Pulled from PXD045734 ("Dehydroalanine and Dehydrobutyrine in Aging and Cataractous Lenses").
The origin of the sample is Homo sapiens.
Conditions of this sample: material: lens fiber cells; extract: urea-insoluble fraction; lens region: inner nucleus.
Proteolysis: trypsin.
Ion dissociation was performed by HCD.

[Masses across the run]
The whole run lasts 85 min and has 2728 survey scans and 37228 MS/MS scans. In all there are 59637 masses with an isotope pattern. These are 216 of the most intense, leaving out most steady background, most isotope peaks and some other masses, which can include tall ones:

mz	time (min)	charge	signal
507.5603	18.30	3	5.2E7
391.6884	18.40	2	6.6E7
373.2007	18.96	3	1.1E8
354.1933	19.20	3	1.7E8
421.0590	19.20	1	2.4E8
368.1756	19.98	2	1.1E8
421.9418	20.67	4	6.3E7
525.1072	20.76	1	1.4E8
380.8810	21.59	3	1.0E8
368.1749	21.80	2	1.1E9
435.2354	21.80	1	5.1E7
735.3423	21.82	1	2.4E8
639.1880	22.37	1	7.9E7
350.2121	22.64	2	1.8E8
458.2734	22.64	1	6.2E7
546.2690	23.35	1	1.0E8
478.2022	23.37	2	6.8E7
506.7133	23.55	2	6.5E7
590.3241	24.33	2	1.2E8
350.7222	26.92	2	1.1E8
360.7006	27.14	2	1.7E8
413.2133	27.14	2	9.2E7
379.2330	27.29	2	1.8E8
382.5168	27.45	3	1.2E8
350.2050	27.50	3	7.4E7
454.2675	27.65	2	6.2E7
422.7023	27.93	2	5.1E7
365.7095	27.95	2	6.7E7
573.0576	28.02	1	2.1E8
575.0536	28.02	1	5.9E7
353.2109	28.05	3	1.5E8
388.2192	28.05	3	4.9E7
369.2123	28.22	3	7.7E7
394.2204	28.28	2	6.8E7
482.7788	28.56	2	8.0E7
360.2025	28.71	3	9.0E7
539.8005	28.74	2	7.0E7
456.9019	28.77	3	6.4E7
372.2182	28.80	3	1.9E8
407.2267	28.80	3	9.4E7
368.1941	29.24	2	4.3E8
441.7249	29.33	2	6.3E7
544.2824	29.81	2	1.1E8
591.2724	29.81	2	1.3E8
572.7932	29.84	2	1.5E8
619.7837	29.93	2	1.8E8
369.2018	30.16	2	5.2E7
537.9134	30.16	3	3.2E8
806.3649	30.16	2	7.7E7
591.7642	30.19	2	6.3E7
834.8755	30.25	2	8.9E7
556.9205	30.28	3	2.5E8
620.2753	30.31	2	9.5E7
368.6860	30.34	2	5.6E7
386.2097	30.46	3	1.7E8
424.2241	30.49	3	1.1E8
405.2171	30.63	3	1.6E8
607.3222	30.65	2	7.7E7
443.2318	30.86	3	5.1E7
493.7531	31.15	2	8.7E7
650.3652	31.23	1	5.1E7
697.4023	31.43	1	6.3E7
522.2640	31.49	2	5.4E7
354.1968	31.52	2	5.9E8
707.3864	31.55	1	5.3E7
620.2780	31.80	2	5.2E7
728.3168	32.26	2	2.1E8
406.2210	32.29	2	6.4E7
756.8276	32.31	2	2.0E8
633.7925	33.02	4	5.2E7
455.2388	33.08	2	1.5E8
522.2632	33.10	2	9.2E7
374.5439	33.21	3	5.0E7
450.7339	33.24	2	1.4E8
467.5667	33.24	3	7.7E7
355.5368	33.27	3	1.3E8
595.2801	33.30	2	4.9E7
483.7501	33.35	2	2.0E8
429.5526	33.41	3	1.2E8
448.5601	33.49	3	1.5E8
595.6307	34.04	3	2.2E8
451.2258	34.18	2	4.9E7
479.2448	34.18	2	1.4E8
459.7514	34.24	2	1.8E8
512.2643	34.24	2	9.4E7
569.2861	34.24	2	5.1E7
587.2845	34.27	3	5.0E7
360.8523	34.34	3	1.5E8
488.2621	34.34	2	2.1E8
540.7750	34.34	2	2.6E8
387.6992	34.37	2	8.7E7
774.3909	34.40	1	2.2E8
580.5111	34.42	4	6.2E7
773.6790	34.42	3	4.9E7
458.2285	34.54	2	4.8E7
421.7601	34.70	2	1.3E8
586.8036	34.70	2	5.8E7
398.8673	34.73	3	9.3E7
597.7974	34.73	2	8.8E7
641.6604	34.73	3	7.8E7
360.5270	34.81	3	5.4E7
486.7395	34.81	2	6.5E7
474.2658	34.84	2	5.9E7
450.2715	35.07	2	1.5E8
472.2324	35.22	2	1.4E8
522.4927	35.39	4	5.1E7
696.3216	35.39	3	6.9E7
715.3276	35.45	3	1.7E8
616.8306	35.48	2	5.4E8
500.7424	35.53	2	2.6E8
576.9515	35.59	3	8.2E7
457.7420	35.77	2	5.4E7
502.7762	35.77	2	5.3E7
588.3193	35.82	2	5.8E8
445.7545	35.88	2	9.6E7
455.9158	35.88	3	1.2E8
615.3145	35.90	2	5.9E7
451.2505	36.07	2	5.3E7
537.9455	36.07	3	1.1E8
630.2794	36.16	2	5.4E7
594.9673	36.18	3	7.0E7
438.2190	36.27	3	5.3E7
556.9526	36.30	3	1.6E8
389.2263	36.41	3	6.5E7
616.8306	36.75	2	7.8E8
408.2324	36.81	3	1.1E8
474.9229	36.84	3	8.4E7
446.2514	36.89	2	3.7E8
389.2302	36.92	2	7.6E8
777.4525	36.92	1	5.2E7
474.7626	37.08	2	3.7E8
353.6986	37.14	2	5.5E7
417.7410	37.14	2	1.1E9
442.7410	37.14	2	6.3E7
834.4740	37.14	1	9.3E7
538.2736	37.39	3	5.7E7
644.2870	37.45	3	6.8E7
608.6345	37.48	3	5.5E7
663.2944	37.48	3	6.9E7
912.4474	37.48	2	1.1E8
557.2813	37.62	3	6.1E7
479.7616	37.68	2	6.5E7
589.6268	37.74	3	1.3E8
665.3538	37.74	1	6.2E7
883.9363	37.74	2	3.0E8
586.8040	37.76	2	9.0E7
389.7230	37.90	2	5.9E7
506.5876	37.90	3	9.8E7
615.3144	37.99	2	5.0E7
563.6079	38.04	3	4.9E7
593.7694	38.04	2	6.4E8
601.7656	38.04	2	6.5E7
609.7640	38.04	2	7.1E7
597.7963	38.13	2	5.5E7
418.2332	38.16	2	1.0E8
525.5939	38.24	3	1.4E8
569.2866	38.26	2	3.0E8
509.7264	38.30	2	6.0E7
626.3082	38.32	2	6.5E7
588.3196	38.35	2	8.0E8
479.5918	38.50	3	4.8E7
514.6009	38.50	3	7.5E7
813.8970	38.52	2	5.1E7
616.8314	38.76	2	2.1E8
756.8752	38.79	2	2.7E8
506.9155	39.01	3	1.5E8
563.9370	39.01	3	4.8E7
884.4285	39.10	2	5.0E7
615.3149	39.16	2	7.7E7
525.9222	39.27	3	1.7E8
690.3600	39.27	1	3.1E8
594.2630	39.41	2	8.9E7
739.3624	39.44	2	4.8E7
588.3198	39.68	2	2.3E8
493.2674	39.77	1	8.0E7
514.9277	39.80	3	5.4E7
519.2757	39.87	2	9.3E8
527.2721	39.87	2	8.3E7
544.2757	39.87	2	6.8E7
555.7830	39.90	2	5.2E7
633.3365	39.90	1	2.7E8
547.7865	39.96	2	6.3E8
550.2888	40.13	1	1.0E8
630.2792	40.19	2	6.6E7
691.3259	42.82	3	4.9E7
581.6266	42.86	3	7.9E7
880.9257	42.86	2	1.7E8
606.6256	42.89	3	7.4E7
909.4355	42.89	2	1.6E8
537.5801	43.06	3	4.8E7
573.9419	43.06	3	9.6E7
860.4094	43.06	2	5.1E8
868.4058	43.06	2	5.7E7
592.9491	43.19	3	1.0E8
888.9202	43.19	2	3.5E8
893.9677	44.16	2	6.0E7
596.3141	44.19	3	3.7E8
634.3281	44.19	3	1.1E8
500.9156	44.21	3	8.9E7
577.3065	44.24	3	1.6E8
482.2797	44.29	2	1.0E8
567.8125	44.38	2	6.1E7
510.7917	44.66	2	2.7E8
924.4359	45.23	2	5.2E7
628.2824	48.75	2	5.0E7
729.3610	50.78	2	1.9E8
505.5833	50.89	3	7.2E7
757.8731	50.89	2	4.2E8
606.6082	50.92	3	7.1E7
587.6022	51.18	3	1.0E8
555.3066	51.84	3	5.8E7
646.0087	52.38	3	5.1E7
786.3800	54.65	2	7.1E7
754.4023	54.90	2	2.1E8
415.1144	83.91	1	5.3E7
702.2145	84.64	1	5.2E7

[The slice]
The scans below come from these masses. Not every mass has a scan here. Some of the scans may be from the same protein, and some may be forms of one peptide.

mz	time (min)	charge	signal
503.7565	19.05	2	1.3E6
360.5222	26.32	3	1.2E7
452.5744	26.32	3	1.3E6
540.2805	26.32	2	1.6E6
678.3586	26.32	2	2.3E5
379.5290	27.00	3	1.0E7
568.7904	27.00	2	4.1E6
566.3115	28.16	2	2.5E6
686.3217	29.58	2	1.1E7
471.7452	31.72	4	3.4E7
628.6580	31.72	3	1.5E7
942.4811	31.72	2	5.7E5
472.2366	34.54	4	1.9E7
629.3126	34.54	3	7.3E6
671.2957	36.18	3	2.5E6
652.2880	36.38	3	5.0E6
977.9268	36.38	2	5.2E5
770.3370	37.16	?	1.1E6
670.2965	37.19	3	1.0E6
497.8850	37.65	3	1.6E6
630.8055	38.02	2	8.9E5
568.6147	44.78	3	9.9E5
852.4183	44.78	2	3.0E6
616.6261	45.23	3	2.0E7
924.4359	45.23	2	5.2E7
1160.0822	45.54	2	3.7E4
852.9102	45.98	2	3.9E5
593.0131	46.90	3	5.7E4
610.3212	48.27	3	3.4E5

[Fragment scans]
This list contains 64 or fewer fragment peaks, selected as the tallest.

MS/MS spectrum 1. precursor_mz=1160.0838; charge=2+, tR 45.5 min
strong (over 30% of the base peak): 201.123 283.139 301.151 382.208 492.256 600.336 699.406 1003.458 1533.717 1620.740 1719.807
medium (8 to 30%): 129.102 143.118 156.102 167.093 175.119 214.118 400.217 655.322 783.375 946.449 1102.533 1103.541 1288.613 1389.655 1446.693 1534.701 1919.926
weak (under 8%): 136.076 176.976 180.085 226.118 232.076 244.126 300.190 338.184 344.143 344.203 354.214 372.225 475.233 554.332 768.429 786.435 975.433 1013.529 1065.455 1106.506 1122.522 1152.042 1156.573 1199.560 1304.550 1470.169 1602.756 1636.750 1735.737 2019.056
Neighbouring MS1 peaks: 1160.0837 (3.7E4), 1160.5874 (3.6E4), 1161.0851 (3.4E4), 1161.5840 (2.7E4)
Proposed sequence: DVGSLKVSSGAW[+15.9949]VAYQYPGYR, likely, 70%
Marked peaks:
| m/z | ion |
|---|---|
| 136.076 | imm Y |
| 175.119 | y1+ |
| 201.123 | int(SL) |
| 244.126 | a3+ |
| 338.184 | y2+ |
| 475.233 | y4-NH3+ |
| 492.256 | y4+ |
| 600.336 | b6+ |
| 655.322 | y5+ |
| 699.406 | b7+ |
| 768.429 | b8-H2O+ |
| 783.375 | y6+ |
| 786.435 | b8+ |
| 946.449 | y7+ |
| 1389.655 | y11+ |
| 1446.693 | y12+ |
| 1533.717 | y13+ |
| 1602.756 | y14-H2O+ |
| 1620.740 | y14+ |
| 1719.807 | y15+ |

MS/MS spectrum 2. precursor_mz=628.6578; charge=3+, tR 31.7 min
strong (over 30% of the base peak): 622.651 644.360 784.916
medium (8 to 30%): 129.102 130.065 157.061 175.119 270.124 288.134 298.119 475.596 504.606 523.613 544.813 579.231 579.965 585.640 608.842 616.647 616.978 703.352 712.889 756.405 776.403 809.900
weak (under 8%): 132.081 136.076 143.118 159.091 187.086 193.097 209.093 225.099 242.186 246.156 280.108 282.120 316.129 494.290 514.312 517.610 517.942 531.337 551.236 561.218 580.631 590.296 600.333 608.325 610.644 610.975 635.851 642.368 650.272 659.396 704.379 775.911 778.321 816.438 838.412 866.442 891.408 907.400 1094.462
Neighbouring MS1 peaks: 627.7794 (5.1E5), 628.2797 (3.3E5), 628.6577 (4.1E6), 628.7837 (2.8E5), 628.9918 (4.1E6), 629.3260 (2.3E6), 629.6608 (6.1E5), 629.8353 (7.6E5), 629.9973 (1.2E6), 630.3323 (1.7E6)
Proposed sequence: EWGSHAQTSQIQSIRR, near certain, 99%
Marked peaks:
| m/z | ion |
|---|---|
| 159.091 | imm W |
| 175.119 | y1+ |
| 225.099 | int(SH) |
| 282.120 | int(GSH) |
| 288.134 | a2+ |
| 298.119 | b2-H2O+ |
| 316.129 | b2+ |
| 494.290 | y8++ |
| 504.606 | y13+++ |
| 514.312 | y4-NH3+ |
| 523.613 | y14+++ |
| 531.337 | y4+ |
| 544.813 | y9++ |
| 579.231 | b5-H2O+ |
| 585.640 | y15+++ |
| 600.333 | y10-NH3++ |
| 608.842 | y10++ |
| 622.651 | prec-H2O+++ |
| 635.851 | y11-NH3++ |
| 642.368 | y5-NH3+ |
| 644.360 | y11++ |
| 650.272 | b6-H2O+ |
| 659.396 | y5+ |
| 704.379 | y12-NH3++ |
| 712.889 | y12++ |
| 756.405 | y13++ |
| 775.911 | y14-H2O++ |
| 776.403 | y14-NH3++ |
| 778.321 | b7-H2O+ |
| 784.916 | y14++ |
| 1094.462 | b10-H2O+ |

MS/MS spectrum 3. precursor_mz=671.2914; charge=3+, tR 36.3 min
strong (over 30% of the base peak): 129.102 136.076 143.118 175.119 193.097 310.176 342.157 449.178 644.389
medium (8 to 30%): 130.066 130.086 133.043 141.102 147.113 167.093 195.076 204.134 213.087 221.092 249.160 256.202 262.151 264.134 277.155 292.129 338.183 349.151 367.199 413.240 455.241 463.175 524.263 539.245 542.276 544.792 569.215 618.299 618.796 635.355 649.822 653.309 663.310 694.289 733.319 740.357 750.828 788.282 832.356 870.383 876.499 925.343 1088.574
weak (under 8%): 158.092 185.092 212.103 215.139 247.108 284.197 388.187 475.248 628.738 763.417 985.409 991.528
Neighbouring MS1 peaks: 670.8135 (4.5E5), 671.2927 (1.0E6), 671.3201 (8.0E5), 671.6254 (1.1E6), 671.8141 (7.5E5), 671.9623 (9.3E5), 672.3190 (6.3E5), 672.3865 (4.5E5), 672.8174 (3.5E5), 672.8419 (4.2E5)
Proposed sequence: GYQYILEC[+57.0215]DHH[+57.0215]GGDYK, likely, 65%; or GYQYILEC[+57.0215]DHHGGD[+57.0215]YK, long shot, 5%; or GYQYILEC[+57.0215]DH[+57.0215]HGGDYK, long shot, 5%
Marked peaks, assuming the first:
| m/z | ion |
|---|---|
| 129.102 | y1-H2O+ |
| 130.086 | y1-NH3+ |
| 133.043 | imm C(cam) |
| 136.076 | imm Y |
| 147.113 | y1+ |
| 193.097 | a2+ |
| 221.092 | b2+ |
| 310.176 | y2+ |
| 349.151 | b3+ |
| 539.245 | y5+ |
| 628.738 | y10-H2O++ |
| 694.289 | y11++ |
| 733.319 | y6+ |
| 750.828 | y12++ |
| 832.356 | y13++ |
| 870.383 | y7+ |
| 985.409 | y8+ |

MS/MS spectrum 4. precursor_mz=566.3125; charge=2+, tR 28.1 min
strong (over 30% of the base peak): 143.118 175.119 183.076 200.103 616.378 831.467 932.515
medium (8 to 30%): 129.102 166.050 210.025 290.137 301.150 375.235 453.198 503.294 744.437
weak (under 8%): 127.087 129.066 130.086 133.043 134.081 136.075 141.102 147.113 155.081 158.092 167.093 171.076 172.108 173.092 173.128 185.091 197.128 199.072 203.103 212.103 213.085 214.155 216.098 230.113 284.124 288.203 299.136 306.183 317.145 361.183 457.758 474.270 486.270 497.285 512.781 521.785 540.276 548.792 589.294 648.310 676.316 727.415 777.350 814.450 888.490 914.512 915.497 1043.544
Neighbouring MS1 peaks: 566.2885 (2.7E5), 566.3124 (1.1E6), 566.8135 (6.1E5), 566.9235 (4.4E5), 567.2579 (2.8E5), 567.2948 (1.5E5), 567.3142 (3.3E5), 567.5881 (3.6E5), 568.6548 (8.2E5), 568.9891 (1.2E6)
Proposed sequence: AQTSQIQSIR, near certain, 99%
Marked peaks:
| m/z | ion |
|---|---|
| 158.092 | y1-NH3+ |
| 172.108 | a2+ |
| 175.119 | y1+ |
| 183.076 | b2-NH3+ |
| 200.103 | b2+ |
| 212.103 | int(QT-H2O) |
| 216.098 | int(SQ) |
| 230.113 | int(QT) |
| 284.124 | b3-NH3+ |
| 288.203 | y2+ |
| 299.136 | int(QTS-H2O) |
| 301.150 | b3+ |
| 317.145 | int(QTS) |
| 375.235 | y3+ |
| 457.758 | y8-H2O++ |
| 486.270 | y4-NH3+ |
| 503.294 | y4+ |
| 521.785 | y9-H2O++ |
| 616.378 | y5+ |
| 727.415 | y6-NH3+ |
| 744.437 | y6+ |
| 814.450 | y7-NH3+ |
| 831.467 | y7+ |
| 914.512 | y8-H2O+ |
| 915.497 | y8-NH3+ |
| 932.515 | y8+ |
| 1043.544 | y9-NH3+ |

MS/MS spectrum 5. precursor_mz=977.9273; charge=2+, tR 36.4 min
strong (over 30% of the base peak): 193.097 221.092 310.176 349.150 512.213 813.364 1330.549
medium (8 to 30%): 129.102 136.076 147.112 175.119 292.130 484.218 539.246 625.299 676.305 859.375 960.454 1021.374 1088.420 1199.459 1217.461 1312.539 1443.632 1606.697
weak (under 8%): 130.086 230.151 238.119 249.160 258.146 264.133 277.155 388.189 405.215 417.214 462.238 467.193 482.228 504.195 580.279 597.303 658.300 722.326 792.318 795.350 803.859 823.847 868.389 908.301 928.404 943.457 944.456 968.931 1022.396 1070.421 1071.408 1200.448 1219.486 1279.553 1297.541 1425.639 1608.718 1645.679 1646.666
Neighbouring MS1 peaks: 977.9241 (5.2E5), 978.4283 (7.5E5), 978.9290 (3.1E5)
Proposed sequence: GYQYILEC[+57.0215]DHHGGDYK, near certain, 99%
Marked peaks:
| m/z | ion |
|---|---|
| 129.102 | y1-H2O+ |
| 130.086 | y1-NH3+ |
| 136.076 | imm Y |
| 147.112 | y1+ |
| 193.097 | a2+ |
| 221.092 | b2+ |
| 249.160 | int(YI-CO) |
| 264.133 | int(YQ-CO) |
| 277.155 | int(YI) |
| 292.130 | int(YQ) |
| 310.176 | y2+ |
| 349.150 | b3+ |
| 405.215 | int(QYI) |
| 482.228 | y4+ |
| 484.218 | a4+ |
| 512.213 | b4+ |
| 539.246 | y5+ |
| 597.303 | a5+ |
| 625.299 | b5+ |
| 658.300 | y6-H2O+ |
| 676.305 | y6+ |
| 722.326 | y12++ |
| 795.350 | y7-H2O+ |
| 803.859 | y13++ |
| 813.364 | y7+ |
| 859.375 | y14-NH3++ |
| 1070.421 | y9-H2O+ |
| 1088.420 | y9+ |
| 1199.459 | y10-H2O+ |
| 1200.448 | y10-NH3+ |
| 1217.461 | y10+ |
| 1279.553 | b10+ |
| 1312.539 | y11-H2O+ |
| 1330.549 | y11+ |
| 1443.632 | y12+ |
| 1606.697 | y13+ |
| 1645.679 | b14+ |

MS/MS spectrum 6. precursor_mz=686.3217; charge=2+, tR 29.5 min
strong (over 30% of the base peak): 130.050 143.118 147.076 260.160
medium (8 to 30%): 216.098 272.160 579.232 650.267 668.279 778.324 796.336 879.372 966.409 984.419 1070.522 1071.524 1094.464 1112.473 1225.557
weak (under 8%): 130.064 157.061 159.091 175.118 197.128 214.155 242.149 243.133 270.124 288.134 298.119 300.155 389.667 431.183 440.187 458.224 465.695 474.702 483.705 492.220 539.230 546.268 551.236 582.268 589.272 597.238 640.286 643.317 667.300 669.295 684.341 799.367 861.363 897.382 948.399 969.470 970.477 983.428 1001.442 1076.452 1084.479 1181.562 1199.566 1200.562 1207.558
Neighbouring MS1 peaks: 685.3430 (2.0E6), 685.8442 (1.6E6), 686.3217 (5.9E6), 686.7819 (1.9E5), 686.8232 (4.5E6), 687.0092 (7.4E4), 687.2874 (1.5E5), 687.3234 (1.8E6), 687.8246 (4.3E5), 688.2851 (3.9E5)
Proposed sequence: EWGSHAQTSQIQ, near certain, 99%
Marked peaks:
| m/z | ion |
|---|---|
| 130.050 | y1-NH3+ |
| 147.076 | y1+ |
| 159.091 | imm W |
| 216.098 | int(SQ) |
| 242.149 | y2-H2O+ |
| 243.133 | y2-NH3+ |
| 260.160 | y2+ |
| 288.134 | a2+ |
| 298.119 | b2-H2O+ |
| 389.667 | b7-H2O++ |
| 440.187 | b8-H2O++ |
| 458.224 | y4-NH3+ |
| 483.705 | b9-H2O++ |
| 579.232 | b5-H2O+ |
| 597.238 | b5+ |
| 640.286 | a6+ |
| 650.267 | b6-H2O+ |
| 668.279 | b6+ |
| 778.324 | b7-H2O+ |
| 796.336 | b7+ |
| 879.372 | b8-H2O+ |
| 897.382 | b8+ |
| 966.409 | b9-H2O+ |
| 984.419 | b9+ |
| 1084.479 | a10+ |
| 1094.464 | b10-H2O+ |
| 1112.473 | b10+ |
| 1207.558 | b11-H2O+ |
| 1225.557 | b11+ |

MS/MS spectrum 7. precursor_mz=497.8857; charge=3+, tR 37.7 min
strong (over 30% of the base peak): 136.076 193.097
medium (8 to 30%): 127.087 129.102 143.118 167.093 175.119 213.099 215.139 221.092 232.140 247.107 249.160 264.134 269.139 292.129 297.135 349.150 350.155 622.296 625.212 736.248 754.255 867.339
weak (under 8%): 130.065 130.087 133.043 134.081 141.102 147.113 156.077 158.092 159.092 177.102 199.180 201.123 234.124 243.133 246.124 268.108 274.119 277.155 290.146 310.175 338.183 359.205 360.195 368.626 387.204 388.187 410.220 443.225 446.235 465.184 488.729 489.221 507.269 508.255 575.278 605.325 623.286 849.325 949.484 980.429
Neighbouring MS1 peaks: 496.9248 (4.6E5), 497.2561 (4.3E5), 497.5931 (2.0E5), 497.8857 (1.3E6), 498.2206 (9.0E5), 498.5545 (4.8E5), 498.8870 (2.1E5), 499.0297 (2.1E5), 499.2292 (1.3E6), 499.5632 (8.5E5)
Relative to scan 5, this peptide measures about 463.20 Da lighter. The peaks in common include scan 5's b2+ and b3+. Moved by the same mass: that scan's y6+ to 213.099 (y2+ here), y7+ to 350.155 (y3+ here), y9+ to 625.212 (y5+ here), y10+ to 754.255 (y6+ here), y11+ to 867.339 (y7+ here).
Proposed sequence: GYQYILEC[+57.0215]DHHG, near certain, 99%
Marked peaks:
| m/z | ion |
|---|---|
| 133.043 | imm C(cam) |
| 136.076 | imm Y |
| 193.097 | a2+ |
| 213.099 | y2+ |
| 215.139 | int(LE-CO) |
| 221.092 | b2+ |
| 243.133 | int(LE) |
| 249.160 | int(YI-CO) |
| 264.134 | int(YQ-CO) |
| 277.155 | int(YI) |
| 292.129 | int(YQ) |
| 349.150 | b3+ |
| 350.155 | y3+ |
| 368.626 | y6-H2O++ |
| 465.184 | y4+ |
| 625.212 | y5+ |
| 736.248 | y6-H2O+ |
| 754.255 | y6+ |
| 849.325 | y7-H2O+ |
| 867.339 | y7+ |
| 980.429 | y8+ |

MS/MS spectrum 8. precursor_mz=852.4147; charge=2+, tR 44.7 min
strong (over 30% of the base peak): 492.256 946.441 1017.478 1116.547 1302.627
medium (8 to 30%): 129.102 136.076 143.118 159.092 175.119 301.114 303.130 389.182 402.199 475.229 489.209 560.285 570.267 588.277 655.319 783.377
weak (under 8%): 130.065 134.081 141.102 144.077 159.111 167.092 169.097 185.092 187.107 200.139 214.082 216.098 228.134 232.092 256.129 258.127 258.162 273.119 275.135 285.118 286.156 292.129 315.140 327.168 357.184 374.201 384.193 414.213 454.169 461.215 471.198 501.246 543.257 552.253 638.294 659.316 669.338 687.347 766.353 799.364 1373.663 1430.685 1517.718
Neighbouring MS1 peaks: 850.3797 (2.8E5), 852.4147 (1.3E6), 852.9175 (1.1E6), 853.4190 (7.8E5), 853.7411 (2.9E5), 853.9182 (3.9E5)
Proposed sequence: VSSGAWVAYQYPGYR, near certain, 99%
Marked peaks:
| m/z | ion |
|---|---|
| 136.076 | imm Y |
| 159.092 | imm W |
| 159.111 | a2+ |
| 169.097 | b2-H2O+ |
| 175.119 | y1+ |
| 187.107 | b2+ |
| 214.082 | int(SSG-H2O) |
| 216.098 | int(SGA) |
| 232.092 | int(SSG) |
| 256.129 | b3-H2O+ |
| 258.162 | int(WV-CO) |
| 286.156 | int(WV) |
| 292.129 | int(YQ) |
| 303.130 | int(SSGA) |
| 374.201 | a5+ |
| 389.182 | int(QYP) |
| 402.199 | b5+ |
| 414.213 | int(GAWV) |
| 475.229 | y4-NH3+ |
| 492.256 | y4+ |
| 560.285 | a6+ |
| 570.267 | b6-H2O+ |
| 588.277 | b6+ |
| 638.294 | y5-NH3+ |
| 655.319 | y5+ |
| 669.338 | b7-H2O+ |
| 687.347 | b7+ |
| 766.353 | y6-NH3+ |
| 783.377 | y6+ |
| 946.441 | y7+ |
| 1017.478 | y8+ |
| 1116.547 | y9+ |
| 1302.627 | y10+ |
| 1373.663 | y11+ |
| 1430.685 | y12+ |
| 1517.718 | y13+ |

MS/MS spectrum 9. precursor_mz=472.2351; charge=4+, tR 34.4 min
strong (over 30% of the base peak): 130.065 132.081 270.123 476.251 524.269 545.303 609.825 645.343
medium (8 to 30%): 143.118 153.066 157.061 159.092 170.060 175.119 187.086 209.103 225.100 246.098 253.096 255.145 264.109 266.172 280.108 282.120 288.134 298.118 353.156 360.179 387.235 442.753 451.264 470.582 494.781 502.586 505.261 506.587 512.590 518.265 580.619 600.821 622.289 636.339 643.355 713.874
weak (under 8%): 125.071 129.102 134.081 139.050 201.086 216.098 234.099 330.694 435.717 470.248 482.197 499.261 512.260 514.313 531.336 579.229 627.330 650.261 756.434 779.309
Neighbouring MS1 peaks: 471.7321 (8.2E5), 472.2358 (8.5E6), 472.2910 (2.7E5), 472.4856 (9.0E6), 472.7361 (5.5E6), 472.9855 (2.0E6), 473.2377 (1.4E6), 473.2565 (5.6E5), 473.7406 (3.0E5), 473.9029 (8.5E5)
Against scan 2, the neutral mass is about 1.96 Da heavier. Shared peaks include scan 2's y1+ and y4+. Moved by the same mass, divided by the ion's charge: scan 2's y10++ to 609.825, y11++ to 645.343, y12++ to 713.874, y13+++ to 505.261, y14+++ to 524.269.
Proposed sequence: EWGSHAQ[+0.9840]TSQIQ[+0.9840]SIRR, near certain, 99%
Marked peaks:
| m/z | ion |
|---|---|
| 159.092 | imm W |
| 175.119 | y1+ |
| 201.086 | int(AQ[+0.9840]) |
| 209.103 | int(HA) |
| 216.098 | int(SQ) |
| 225.100 | int(SH) |
| 264.109 | int(GSH-H2O) |
| 266.172 | y4++ |
| 282.120 | int(GSH) |
| 288.134 | a2+ |
| 298.118 | b2-H2O+ |
| 330.694 | y5++ |
| 353.156 | int(GSHA) |
| 387.235 | y6++ |
| 442.753 | y7-NH3++ |
| 451.264 | y7++ |
| 476.251 | y12+++ |
| 494.781 | y8++ |
| 505.261 | y13+++ |
| 514.313 | y4-NH3+ |
| 524.269 | y14+++ |
| 531.336 | y4+ |
| 545.303 | y9++ |
| 579.229 | b5-H2O+ |
| 600.821 | y10-H2O++ |
| 609.825 | y10++ |
| 636.339 | y11-H2O++ |
| 643.355 | y5-NH3+ |
| 645.343 | y11++ |
| 713.874 | y12++ |
| 756.434 | y6-NH3+ |
| 779.309 | b7-H2O+ |

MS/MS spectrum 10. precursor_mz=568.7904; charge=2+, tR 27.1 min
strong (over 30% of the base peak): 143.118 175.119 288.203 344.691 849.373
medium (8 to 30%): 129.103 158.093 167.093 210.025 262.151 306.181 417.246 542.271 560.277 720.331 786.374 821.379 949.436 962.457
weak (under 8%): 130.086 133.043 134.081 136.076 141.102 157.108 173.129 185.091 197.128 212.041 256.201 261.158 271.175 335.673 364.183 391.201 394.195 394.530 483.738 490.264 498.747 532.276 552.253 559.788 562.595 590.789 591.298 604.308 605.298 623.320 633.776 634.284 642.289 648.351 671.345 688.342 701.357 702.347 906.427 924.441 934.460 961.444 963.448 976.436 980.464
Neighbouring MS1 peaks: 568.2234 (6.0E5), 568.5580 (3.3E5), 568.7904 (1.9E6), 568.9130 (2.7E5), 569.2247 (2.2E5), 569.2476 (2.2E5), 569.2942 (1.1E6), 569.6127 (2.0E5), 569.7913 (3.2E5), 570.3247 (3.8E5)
Proposed sequence: [+57.0215]-IYDRDELR, very likely, 90%
Marked peaks:
| m/z | ion |
|---|---|
| 136.076 | imm Y |
| 143.118 | a1+ |
| 157.108 | y1-H2O+ |
| 158.093 | y1-NH3+ |
| 175.119 | y1+ |
| 271.175 | y2-NH3+ |
| 288.203 | y2+ |
| 306.181 | a2+ |
| 344.691 | y5++ |
| 417.246 | y3+ |
| 483.738 | y7++ |
| 532.276 | y4+ |
| 559.788 | prec-H2O++ |
| 560.277 | prec-NH3++ |
| 671.345 | y5-NH3+ |
| 720.331 | b5+ |
| 786.374 | y6-NH3+ |
| 821.379 | a6+ |
| 849.373 | b6+ |
| 934.460 | a7+ |
| 949.436 | y7-NH3+ |
| 962.457 | b7+ |

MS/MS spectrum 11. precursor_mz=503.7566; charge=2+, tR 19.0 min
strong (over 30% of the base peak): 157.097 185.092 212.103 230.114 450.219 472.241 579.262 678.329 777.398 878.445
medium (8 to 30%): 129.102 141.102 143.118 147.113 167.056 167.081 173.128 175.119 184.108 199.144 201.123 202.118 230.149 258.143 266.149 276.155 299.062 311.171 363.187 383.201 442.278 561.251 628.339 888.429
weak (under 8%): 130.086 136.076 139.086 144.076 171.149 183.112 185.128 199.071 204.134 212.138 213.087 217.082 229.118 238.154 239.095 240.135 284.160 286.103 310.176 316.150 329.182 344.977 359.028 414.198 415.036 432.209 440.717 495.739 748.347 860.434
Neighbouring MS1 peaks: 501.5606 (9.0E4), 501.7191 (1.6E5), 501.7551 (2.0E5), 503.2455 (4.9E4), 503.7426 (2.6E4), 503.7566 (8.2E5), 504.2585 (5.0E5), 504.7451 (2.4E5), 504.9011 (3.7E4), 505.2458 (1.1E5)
Proposed sequence: [+57.0215]-ATVVESSEK, very likely, 85%
Marked peaks:
| m/z | ion |
|---|---|
| 129.102 | y1-H2O+ |
| 130.086 | y1-NH3+ |
| 147.113 | y1+ |
| 171.149 | int(VV-CO) |
| 173.128 | int(TV-CO) |
| 183.112 | int(TV-H2O) |
| 199.071 | int(ES-H2O) |
| 199.144 | int(VV) |
| 201.123 | int(TV) |
| 202.118 | a2+ |
| 212.103 | b2-H2O+ |
| 217.082 | int(ES) |
| 229.118 | int(VE) |
| 230.114 | b2+ |
| 258.143 | y2-H2O+ |
| 276.155 | y2+ |
| 311.171 | b3-H2O+ |
| 316.150 | int(VES) |
| 329.182 | b3+ |
| 363.187 | y3+ |
| 432.209 | y4-H2O+ |
| 450.219 | y4+ |
| 561.251 | y5-H2O+ |
| 579.262 | y5+ |
| 678.329 | y6+ |
| 777.398 | y7+ |
| 860.434 | y8-H2O+ |
| 878.445 | y8+ |

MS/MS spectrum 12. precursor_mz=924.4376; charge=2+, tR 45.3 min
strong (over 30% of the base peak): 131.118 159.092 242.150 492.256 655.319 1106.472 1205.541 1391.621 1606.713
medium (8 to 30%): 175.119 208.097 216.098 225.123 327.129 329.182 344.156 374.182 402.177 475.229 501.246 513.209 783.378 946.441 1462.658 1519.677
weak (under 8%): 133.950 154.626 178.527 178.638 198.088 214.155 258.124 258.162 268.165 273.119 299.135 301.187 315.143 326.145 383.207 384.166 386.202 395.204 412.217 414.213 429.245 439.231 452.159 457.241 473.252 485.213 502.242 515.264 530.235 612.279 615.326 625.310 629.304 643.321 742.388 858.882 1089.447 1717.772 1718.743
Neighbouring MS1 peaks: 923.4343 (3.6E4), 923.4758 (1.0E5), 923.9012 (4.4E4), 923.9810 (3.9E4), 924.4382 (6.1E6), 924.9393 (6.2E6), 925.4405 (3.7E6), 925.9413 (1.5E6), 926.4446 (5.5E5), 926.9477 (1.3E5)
Proposed sequence: IQSGAWVC[+57.0215]YQYPGYR, near certain, 99%
Marked peaks:
| m/z | ion |
|---|---|
| 159.092 | imm W |
| 175.119 | y1+ |
| 198.088 | int(QS-H2O) |
| 214.155 | a2+ |
| 216.098 | int(QS) |
| 225.123 | b2-NH3+ |
| 242.150 | b2+ |
| 258.124 | int(AW) |
| 273.119 | int(QSG) |
| 301.187 | a3+ |
| 315.143 | int(GAW) |
| 329.182 | b3+ |
| 344.156 | int(QSGA) |
| 386.202 | b4+ |
| 395.204 | y3+ |
| 402.177 | int(SGAW) |
| 414.213 | int(GAWV) |
| 429.245 | a5+ |
| 439.231 | b5-H2O+ |
| 452.159 | int(C[+57.0215]YQ) |
| 457.241 | b5+ |
| 475.229 | y4-NH3+ |
| 492.256 | y4+ |
| 615.326 | a6+ |
| 625.310 | b6-H2O+ |
| 643.321 | b6+ |
| 655.319 | y5+ |
| 742.388 | b7+ |
| 783.378 | y6+ |
| 858.882 | y14-H2O++ |
| 946.441 | y7+ |
| 1089.447 | y8-NH3+ |
| 1106.472 | y8+ |
| 1205.541 | y9+ |
| 1391.621 | y10+ |
| 1462.658 | y11+ |
| 1519.677 | y12+ |
| 1606.713 | y13+ |

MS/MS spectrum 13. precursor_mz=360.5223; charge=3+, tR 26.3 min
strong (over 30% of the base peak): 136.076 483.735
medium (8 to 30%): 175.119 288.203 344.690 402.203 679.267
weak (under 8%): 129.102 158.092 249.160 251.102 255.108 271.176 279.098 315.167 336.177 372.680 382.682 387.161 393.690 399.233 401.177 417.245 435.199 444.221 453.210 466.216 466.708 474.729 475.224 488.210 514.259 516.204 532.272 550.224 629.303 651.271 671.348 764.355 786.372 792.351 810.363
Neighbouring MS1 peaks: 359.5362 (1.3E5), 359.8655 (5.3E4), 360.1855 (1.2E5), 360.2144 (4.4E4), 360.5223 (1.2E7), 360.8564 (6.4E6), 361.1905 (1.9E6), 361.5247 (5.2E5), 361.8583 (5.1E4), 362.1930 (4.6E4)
Against scan 10, the neutral mass is about 57.02 Da lighter. Shared peaks include that scan's y1+, y2+, y3+, y4+, y5++ and y7++. Moved by the same mass: scan 10's b6+ to 792.351.
Proposed sequence: IYDRDELR, near certain, 99%
Marked peaks:
| m/z | ion |
|---|---|
| 136.076 | imm Y |
| 158.092 | y1-NH3+ |
| 175.119 | y1+ |
| 249.160 | a2+ |
| 251.102 | int(YD-CO) |
| 271.176 | y2-NH3+ |
| 279.098 | int(YD) |
| 288.203 | y2+ |
| 336.177 | y5-NH3++ |
| 344.690 | y5++ |
| 387.161 | int(DRD) |
| 393.690 | y6-NH3++ |
| 399.233 | y3-H2O+ |
| 401.177 | int(RDE) |
| 402.203 | y6++ |
| 417.245 | y3+ |
| 435.199 | int(YDR) |
| 444.221 | b7-H2O++ |
| 474.729 | y7-H2O++ |
| 475.224 | y7-NH3++ |
| 483.735 | y7++ |
| 514.259 | y4-H2O+ |
| 516.204 | int(DRDE) |
| 532.272 | y4+ |
| 550.224 | int(YDRD) |
| 671.348 | y5-NH3+ |
| 764.355 | a6+ |
| 786.372 | y6-NH3+ |
| 792.351 | b6+ |

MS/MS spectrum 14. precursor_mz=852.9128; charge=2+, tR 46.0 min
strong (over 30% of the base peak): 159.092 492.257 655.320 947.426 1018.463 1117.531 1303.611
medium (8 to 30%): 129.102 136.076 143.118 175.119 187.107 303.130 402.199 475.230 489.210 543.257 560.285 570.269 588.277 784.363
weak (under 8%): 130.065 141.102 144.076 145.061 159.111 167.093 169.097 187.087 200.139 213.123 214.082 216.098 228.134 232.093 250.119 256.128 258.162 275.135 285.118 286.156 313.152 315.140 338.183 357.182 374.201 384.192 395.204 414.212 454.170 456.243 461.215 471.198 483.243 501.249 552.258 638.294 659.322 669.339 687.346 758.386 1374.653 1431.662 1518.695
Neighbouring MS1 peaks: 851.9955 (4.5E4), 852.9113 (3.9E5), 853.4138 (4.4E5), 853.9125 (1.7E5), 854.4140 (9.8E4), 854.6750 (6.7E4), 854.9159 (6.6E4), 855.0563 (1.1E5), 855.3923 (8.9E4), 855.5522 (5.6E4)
Relative to scan 8, this peptide measures about 1.00 Da heavier. Shared peaks include that scan's b2+, b5+, b6+, b7+, y1+, y4+ and y5+. Moved by the same mass: scan 8's y6+ to 784.363, y7+ to 947.426, y8+ to 1018.463, y9+ to 1117.531, y10+ to 1303.611.
Proposed sequence: VSSGAWVAYQ[+0.9840]YPGYR, near certain, 99%
Marked peaks:
| m/z | ion |
|---|---|
| 136.076 | imm Y |
| 145.061 | int(SG) |
| 159.092 | imm W |
| 159.111 | a2+ |
| 169.097 | b2-H2O+ |
| 175.119 | y1+ |
| 187.107 | b2+ |
| 214.082 | int(SSG-H2O) |
| 216.098 | int(SGA) |
| 232.093 | int(SSG) |
| 256.128 | b3-H2O+ |
| 258.162 | int(WV-CO) |
| 286.156 | int(WV) |
| 303.130 | int(SSGA) |
| 313.152 | b4-H2O+ |
| 338.183 | y2+ |
| 374.201 | a5+ |
| 384.192 | b5-H2O+ |
| 395.204 | y3+ |
| 402.199 | b5+ |
| 414.212 | int(GAWV) |
| 475.230 | y4-NH3+ |
| 492.257 | y4+ |
| 560.285 | a6+ |
| 570.269 | b6-H2O+ |
| 588.277 | b6+ |
| 638.294 | y5-NH3+ |
| 655.320 | y5+ |
| 669.339 | b7-H2O+ |
| 687.346 | b7+ |
| 758.386 | b8+ |
| 784.363 | y6+ |
| 947.426 | y7+ |
| 1018.463 | y8+ |
| 1117.531 | y9+ |
| 1303.611 | y10+ |
| 1374.653 | y11+ |
| 1431.662 | y12+ |
| 1518.695 | y13+ |

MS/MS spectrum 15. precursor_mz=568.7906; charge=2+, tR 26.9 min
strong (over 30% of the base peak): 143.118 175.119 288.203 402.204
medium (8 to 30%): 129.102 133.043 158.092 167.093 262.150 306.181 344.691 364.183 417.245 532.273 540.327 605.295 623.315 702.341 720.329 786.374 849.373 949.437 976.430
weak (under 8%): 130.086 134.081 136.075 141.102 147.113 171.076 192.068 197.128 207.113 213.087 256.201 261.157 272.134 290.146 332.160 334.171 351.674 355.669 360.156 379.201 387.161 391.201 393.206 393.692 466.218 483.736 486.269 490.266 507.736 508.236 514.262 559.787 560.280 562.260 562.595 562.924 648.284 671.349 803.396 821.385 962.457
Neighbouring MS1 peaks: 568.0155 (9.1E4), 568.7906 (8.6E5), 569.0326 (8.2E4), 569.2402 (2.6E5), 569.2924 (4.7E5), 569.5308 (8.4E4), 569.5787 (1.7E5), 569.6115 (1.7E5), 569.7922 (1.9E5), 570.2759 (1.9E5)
Same precursor as scan 10 and at about the same time. Shared peaks include scan 10's b6+, b7+, y1+, y2+, y3+, y4+, y5++ and y7++.
Proposed sequence: [+57.0215]-IYDRDELR, very likely, 85%
Marked peaks:
| m/z | ion |
|---|---|
| 136.075 | imm Y |
| 143.118 | a1+ |
| 158.092 | y1-NH3+ |
| 175.119 | y1+ |
| 272.134 | int(DR) |
| 288.203 | y2+ |
| 306.181 | a2+ |
| 344.691 | y5++ |
| 387.161 | int(DRD) |
| 393.692 | y6-NH3++ |
| 402.204 | y6++ |
| 417.245 | y3+ |
| 483.736 | y7++ |
| 514.262 | y4-H2O+ |
| 532.273 | y4+ |
| 559.787 | prec-H2O++ |
| 560.280 | prec-NH3++ |
| 671.349 | y5-NH3+ |
| 720.329 | b5+ |
| 786.374 | y6-NH3+ |
| 803.396 | y6+ |
| 849.373 | b6+ |
| 949.437 | y7-NH3+ |
| 962.457 | b7+ |

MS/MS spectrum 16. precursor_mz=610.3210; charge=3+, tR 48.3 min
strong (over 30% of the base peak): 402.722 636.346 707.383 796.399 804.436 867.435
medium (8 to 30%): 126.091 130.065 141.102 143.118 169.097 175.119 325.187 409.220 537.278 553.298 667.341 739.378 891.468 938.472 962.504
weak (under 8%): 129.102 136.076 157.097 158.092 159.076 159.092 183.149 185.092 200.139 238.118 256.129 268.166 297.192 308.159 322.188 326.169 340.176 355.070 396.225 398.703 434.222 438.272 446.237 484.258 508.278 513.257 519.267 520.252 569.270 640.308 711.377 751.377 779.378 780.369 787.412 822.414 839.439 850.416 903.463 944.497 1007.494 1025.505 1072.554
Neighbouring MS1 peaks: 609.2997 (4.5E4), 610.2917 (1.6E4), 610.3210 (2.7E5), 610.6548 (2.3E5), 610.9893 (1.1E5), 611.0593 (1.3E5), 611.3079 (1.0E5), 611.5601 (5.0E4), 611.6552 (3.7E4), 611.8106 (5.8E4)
Proposed sequence: INVHHHEASGGRYVPR, likely, 70%
Marked peaks:
| m/z | ion |
|---|---|
| 136.076 | imm Y |
| 158.092 | y1-NH3+ |
| 159.076 | int(AS) |
| 175.119 | y1+ |
| 200.139 | a2+ |
| 402.722 | y7++ |
| 434.222 | b7++ |
| 446.237 | y8++ |
| 513.257 | b9++ |
| 537.278 | y10-H2O++ |
| 779.378 | b14++ |
| 787.412 | y7-NH3+ |
| 804.436 | y7+ |
| 867.435 | b7+ |
| 891.468 | y8+ |
| 938.472 | b8+ |
| 944.497 | y9-H2O+ |
| 962.504 | y9+ |
| 1007.494 | b9-H2O+ |
| 1025.505 | b9+ |

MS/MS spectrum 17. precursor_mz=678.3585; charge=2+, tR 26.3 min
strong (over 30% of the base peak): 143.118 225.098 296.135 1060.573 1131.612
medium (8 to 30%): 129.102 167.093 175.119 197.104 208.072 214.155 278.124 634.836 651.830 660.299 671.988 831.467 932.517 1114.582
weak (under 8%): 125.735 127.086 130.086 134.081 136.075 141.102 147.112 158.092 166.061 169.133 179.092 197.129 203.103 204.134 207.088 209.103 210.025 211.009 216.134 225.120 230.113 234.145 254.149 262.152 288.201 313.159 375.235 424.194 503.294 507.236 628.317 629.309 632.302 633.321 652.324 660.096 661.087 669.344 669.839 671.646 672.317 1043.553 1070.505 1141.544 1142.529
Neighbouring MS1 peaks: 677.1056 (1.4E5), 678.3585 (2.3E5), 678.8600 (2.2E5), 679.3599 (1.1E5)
Relative to scan 4, this peptide measures about 224.09 Da heavier. The peaks in common include scan 4's y1+, y2+, y3+, y4+, y7+ and y8+. Moved by the same mass: that scan's b2+ to 424.194 (b4+ here).
Proposed sequence: SHAQTSQIQSIR, near certain, 99%
Marked peaks:
| m/z | ion |
|---|---|
| 158.092 | y1-NH3+ |
| 175.119 | y1+ |
| 197.104 | a2+ |
| 207.088 | b2-H2O+ |
| 209.103 | int(HA) |
| 225.098 | b2+ |
| 230.113 | int(QT) |
| 278.124 | b3-H2O+ |
| 288.201 | y2+ |
| 296.135 | b3+ |
| 375.235 | y3+ |
| 424.194 | b4+ |
| 503.294 | y4+ |
| 507.236 | b5-H2O+ |
| 634.836 | y11++ |
| 669.344 | prec-H2O++ |
| 669.839 | prec-NH3++ |
| 831.467 | y7+ |
| 932.517 | y8+ |
| 1043.553 | y9-NH3+ |
| 1060.573 | y9+ |
| 1114.582 | y10-NH3+ |
| 1131.612 | y10+ |

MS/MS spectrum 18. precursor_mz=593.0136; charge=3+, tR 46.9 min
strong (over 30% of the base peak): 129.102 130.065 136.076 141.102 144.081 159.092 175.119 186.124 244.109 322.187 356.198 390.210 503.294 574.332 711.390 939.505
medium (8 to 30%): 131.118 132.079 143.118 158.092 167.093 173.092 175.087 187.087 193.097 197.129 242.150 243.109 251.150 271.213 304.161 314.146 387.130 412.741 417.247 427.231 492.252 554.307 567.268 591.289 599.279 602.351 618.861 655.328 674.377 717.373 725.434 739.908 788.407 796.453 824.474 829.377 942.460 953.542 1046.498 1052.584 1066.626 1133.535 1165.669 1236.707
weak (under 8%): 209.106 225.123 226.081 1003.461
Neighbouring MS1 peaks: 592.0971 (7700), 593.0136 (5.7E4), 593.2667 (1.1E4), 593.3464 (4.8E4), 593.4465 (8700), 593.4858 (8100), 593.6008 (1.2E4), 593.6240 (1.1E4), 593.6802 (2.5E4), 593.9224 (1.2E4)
Proposed sequence: [+57.0215]-KLNQALLDLHALGSAR, likely, 75%; or K[+57.0215]LNQALLDLHALGSAR, long shot, 15%
Marked peaks, assuming the first:
| m/z | ion |
|---|---|
| 141.102 | b2-H2O++ |
| 158.092 | y1-NH3+ |
| 175.119 | y1+ |
| 186.124 | b1+ |
| 242.150 | int(ALG) |
| 243.109 | int(NQ) |
| 251.150 | int(LH) |
| 271.213 | a2+ |
| 314.146 | int(NQA) |
| 322.187 | int(LHA) |
| 356.198 | y7++ |
| 390.210 | y4+ |
| 412.741 | y8++ |
| 427.231 | int(LNQA) |
| 503.294 | y5+ |
| 574.332 | y6+ |
| 602.351 | b10++ |
| 618.861 | y12++ |
| 674.377 | y13-NH3++ |
| 711.390 | y7+ |
| 725.434 | b6+ |
| 739.908 | y14++ |
| 796.453 | y15++ |
| 824.474 | y8+ |
| 939.505 | y9+ |
| 953.542 | b8+ |
| 1052.584 | y10+ |
| 1066.626 | b9+ |
| 1165.669 | y11+ |
| 1236.707 | y12+ |

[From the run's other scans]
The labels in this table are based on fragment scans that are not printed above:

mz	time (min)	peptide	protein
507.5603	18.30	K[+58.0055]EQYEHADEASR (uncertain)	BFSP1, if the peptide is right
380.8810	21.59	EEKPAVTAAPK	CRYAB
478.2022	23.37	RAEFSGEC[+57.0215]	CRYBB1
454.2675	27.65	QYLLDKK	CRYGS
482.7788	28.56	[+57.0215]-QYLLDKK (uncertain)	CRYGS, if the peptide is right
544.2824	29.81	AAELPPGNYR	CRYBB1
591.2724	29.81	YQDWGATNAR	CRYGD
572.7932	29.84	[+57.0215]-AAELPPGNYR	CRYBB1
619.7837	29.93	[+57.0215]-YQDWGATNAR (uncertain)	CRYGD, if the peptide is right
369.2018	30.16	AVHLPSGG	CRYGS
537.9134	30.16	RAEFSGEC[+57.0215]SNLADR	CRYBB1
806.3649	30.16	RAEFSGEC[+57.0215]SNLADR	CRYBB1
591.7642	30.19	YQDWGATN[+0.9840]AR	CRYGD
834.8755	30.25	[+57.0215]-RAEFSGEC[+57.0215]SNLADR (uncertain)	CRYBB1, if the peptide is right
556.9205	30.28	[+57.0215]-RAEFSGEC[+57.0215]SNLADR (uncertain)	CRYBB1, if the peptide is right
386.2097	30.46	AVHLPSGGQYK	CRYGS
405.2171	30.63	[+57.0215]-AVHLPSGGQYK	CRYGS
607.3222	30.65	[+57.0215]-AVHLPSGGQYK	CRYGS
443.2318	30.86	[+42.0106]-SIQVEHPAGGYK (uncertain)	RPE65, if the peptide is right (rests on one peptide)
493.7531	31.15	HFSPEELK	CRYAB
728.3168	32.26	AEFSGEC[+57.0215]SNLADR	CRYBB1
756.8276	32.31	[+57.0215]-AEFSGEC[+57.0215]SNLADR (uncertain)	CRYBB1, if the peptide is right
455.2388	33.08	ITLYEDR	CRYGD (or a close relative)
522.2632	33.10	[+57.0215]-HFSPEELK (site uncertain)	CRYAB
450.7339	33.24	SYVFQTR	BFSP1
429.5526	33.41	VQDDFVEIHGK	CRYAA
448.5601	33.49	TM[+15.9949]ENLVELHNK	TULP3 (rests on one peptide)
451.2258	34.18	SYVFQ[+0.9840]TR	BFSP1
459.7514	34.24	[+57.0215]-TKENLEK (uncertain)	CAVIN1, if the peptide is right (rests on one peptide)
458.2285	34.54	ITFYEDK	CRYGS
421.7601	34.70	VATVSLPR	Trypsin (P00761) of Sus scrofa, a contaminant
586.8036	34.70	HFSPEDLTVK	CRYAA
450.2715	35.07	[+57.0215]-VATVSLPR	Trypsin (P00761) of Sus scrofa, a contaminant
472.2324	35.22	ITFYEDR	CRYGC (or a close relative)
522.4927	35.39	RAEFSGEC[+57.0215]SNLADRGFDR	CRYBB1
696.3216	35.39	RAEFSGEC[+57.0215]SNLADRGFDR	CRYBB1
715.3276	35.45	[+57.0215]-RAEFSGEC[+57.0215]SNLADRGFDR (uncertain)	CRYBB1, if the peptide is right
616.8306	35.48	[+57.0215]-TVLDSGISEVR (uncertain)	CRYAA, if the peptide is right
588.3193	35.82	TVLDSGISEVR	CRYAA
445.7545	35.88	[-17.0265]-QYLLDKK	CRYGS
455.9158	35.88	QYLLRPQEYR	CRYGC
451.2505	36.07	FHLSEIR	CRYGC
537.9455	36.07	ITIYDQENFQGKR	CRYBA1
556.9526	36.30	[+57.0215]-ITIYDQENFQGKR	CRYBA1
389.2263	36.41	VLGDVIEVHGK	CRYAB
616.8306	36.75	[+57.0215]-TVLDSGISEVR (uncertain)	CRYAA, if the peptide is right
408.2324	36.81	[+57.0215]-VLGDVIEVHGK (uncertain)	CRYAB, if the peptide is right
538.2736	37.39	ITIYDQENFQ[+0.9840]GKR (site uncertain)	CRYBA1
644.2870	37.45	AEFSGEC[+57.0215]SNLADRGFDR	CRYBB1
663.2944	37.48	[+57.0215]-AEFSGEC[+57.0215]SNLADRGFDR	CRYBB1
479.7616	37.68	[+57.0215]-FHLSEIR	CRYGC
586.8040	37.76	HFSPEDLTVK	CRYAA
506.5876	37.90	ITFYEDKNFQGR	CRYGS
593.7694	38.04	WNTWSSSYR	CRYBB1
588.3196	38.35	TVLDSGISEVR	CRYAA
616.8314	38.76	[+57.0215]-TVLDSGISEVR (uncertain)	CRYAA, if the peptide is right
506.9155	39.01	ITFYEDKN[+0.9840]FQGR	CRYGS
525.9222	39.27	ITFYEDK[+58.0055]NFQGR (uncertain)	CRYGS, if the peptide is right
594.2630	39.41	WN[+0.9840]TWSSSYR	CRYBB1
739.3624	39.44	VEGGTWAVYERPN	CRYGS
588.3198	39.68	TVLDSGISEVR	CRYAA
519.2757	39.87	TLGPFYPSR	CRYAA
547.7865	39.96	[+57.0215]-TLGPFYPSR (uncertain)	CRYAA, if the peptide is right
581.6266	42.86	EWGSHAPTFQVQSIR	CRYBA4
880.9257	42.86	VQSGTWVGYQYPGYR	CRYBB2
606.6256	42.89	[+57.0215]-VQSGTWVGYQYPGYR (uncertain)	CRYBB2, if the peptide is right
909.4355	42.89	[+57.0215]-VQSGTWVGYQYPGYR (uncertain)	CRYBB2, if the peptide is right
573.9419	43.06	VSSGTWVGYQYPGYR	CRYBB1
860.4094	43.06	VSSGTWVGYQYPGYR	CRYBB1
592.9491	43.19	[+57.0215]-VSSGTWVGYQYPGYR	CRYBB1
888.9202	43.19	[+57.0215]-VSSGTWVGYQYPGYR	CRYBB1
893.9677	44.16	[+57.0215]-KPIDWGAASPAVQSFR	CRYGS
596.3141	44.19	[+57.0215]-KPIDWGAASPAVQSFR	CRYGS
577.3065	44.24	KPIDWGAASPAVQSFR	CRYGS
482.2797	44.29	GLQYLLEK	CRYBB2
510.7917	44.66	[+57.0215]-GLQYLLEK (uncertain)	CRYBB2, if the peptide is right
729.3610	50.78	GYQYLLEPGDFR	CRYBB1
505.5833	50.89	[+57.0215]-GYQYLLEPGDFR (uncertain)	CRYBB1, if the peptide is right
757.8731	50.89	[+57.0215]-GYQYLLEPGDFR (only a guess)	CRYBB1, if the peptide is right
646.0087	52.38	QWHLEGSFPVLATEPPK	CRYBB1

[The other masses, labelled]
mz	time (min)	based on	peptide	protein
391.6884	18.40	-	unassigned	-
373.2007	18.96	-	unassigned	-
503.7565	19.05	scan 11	[+57.0215]-ATVVESSEK	YWHAG
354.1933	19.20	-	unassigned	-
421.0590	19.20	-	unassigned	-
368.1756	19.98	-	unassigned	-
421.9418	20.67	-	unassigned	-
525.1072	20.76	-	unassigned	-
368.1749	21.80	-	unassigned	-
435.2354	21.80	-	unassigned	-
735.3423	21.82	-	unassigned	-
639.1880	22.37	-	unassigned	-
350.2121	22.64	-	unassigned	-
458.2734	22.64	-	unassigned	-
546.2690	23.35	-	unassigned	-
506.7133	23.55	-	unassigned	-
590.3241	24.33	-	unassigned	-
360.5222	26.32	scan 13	IYDRDELR	CRYGB
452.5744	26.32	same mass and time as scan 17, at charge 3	SHAQTSQIQSIR	CRYBA1
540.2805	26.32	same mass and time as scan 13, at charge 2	IYDRDELR	CRYGB
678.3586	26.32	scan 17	SHAQTSQIQSIR	CRYBA1
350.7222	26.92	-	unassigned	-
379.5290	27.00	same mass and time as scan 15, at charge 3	[+57.0215]-IYDRDELR	CRYGB
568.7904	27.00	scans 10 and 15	[+57.0215]-IYDRDELR	CRYGB
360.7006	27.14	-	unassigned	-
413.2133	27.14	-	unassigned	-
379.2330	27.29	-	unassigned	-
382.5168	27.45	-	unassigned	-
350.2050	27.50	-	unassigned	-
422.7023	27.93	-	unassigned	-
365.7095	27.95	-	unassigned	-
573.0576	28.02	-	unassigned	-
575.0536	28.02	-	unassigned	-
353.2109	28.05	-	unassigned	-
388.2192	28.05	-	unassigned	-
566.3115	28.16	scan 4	AQTSQIQSIR	CRYBA1
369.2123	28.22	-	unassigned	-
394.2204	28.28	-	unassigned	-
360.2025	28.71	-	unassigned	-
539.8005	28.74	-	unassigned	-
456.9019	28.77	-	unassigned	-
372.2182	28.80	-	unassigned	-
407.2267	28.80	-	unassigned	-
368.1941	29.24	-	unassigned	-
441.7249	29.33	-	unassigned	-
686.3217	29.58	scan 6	EWGSHAQTSQIQ	CRYBA1
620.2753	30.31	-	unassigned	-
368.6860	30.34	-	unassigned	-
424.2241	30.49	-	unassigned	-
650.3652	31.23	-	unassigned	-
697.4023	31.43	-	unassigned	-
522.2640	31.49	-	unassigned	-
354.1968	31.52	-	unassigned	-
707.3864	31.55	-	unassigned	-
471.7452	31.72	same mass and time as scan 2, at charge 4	EWGSHAQTSQIQSIRR	CRYBA1
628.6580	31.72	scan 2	EWGSHAQTSQIQSIRR	CRYBA1
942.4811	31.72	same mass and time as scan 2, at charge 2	EWGSHAQTSQIQSIRR	CRYBA1
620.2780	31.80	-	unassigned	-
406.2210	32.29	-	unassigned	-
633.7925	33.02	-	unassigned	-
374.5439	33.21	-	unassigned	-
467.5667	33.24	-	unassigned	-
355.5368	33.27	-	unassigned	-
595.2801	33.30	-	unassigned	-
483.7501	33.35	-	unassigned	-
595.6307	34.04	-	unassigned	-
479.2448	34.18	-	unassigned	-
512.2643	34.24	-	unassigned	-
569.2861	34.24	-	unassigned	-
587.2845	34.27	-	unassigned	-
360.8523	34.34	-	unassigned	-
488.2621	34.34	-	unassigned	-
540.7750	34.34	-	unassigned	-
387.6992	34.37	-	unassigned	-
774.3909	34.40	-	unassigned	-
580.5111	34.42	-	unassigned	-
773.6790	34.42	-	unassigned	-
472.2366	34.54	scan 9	EWGSHAQ[+0.9840]TSQIQ[+0.9840]SIRR	CRYBA1
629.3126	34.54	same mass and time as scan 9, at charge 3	EWGSHAQ[+0.9840]TSQIQ[+0.9840]SIRR	CRYBA1
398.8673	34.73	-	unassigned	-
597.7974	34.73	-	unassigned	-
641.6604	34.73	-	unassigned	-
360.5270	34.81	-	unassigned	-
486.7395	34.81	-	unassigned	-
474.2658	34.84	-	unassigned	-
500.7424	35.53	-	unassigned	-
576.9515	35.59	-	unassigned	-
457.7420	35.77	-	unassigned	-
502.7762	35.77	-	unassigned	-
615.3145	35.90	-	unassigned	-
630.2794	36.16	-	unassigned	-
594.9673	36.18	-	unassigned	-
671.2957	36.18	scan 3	GYQYILEC[+57.0215]DHH[+57.0215]GGDYK (uncertain)	CRYBA1, if the peptide is right
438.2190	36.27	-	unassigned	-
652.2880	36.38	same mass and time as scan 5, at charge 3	GYQYILEC[+57.0215]DHHGGDYK	CRYBA1
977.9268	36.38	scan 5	GYQYILEC[+57.0215]DHHGGDYK	CRYBA1
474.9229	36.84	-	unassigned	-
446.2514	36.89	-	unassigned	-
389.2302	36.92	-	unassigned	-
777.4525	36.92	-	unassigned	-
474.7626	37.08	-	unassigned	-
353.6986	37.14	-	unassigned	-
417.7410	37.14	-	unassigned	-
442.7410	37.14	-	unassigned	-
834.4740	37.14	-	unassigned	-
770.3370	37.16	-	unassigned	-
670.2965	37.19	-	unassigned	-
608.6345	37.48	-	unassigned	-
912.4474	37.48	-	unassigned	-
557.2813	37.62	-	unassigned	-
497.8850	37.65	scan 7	GYQYILEC[+57.0215]DHHG	CRYBA1
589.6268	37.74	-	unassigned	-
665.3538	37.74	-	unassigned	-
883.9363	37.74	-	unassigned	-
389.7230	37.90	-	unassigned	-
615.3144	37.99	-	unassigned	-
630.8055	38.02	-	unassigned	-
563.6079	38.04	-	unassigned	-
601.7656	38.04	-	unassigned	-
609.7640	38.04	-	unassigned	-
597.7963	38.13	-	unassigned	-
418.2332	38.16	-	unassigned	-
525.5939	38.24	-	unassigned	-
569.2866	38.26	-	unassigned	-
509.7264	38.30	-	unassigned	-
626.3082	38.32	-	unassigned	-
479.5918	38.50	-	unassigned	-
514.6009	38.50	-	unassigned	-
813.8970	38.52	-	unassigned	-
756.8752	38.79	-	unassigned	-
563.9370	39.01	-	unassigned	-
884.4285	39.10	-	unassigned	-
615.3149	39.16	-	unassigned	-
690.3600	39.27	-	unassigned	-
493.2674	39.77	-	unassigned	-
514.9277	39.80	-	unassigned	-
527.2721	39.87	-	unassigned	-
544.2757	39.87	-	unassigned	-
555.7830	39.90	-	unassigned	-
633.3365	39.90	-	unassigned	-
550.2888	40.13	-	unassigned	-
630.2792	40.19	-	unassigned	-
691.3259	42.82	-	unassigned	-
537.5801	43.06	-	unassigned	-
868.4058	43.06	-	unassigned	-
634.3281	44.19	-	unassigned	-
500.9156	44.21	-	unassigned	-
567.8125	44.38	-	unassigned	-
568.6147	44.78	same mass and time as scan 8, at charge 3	VSSGAWVAYQYPGYR	CRYBA2
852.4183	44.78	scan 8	VSSGAWVAYQYPGYR	CRYBA2
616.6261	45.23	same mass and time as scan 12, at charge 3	IQSGAWVC[+57.0215]YQYPGYR	CRYBA1
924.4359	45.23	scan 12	IQSGAWVC[+57.0215]YQYPGYR	CRYBA1
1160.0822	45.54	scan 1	DVGSLKVSSGAW[+15.9949]VAYQYPGYR (uncertain)	CRYBA2, if the peptide is right
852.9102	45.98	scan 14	VSSGAWVAYQ[+0.9840]YPGYR	CRYBA2
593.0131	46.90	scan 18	[+57.0215]-KLNQALLDLHALGSAR (site uncertain)	FTL
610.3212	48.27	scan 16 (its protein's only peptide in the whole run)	INVHHHEASGGRYVPR (uncertain)	TUBB8B, if the peptide is right (rests on one peptide)
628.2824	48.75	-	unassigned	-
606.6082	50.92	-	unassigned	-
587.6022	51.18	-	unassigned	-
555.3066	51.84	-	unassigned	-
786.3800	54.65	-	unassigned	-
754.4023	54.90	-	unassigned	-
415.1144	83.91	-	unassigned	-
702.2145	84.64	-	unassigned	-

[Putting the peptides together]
- Scans 2, 4, 5, 6, 7, 9, 12 and 17: 7 peptides of Beta-crystallin A3 (CRYBA1, P05813). These scans cover residues 163-193 and 197-212 of its 215 residues. Scan 3 may belong here too.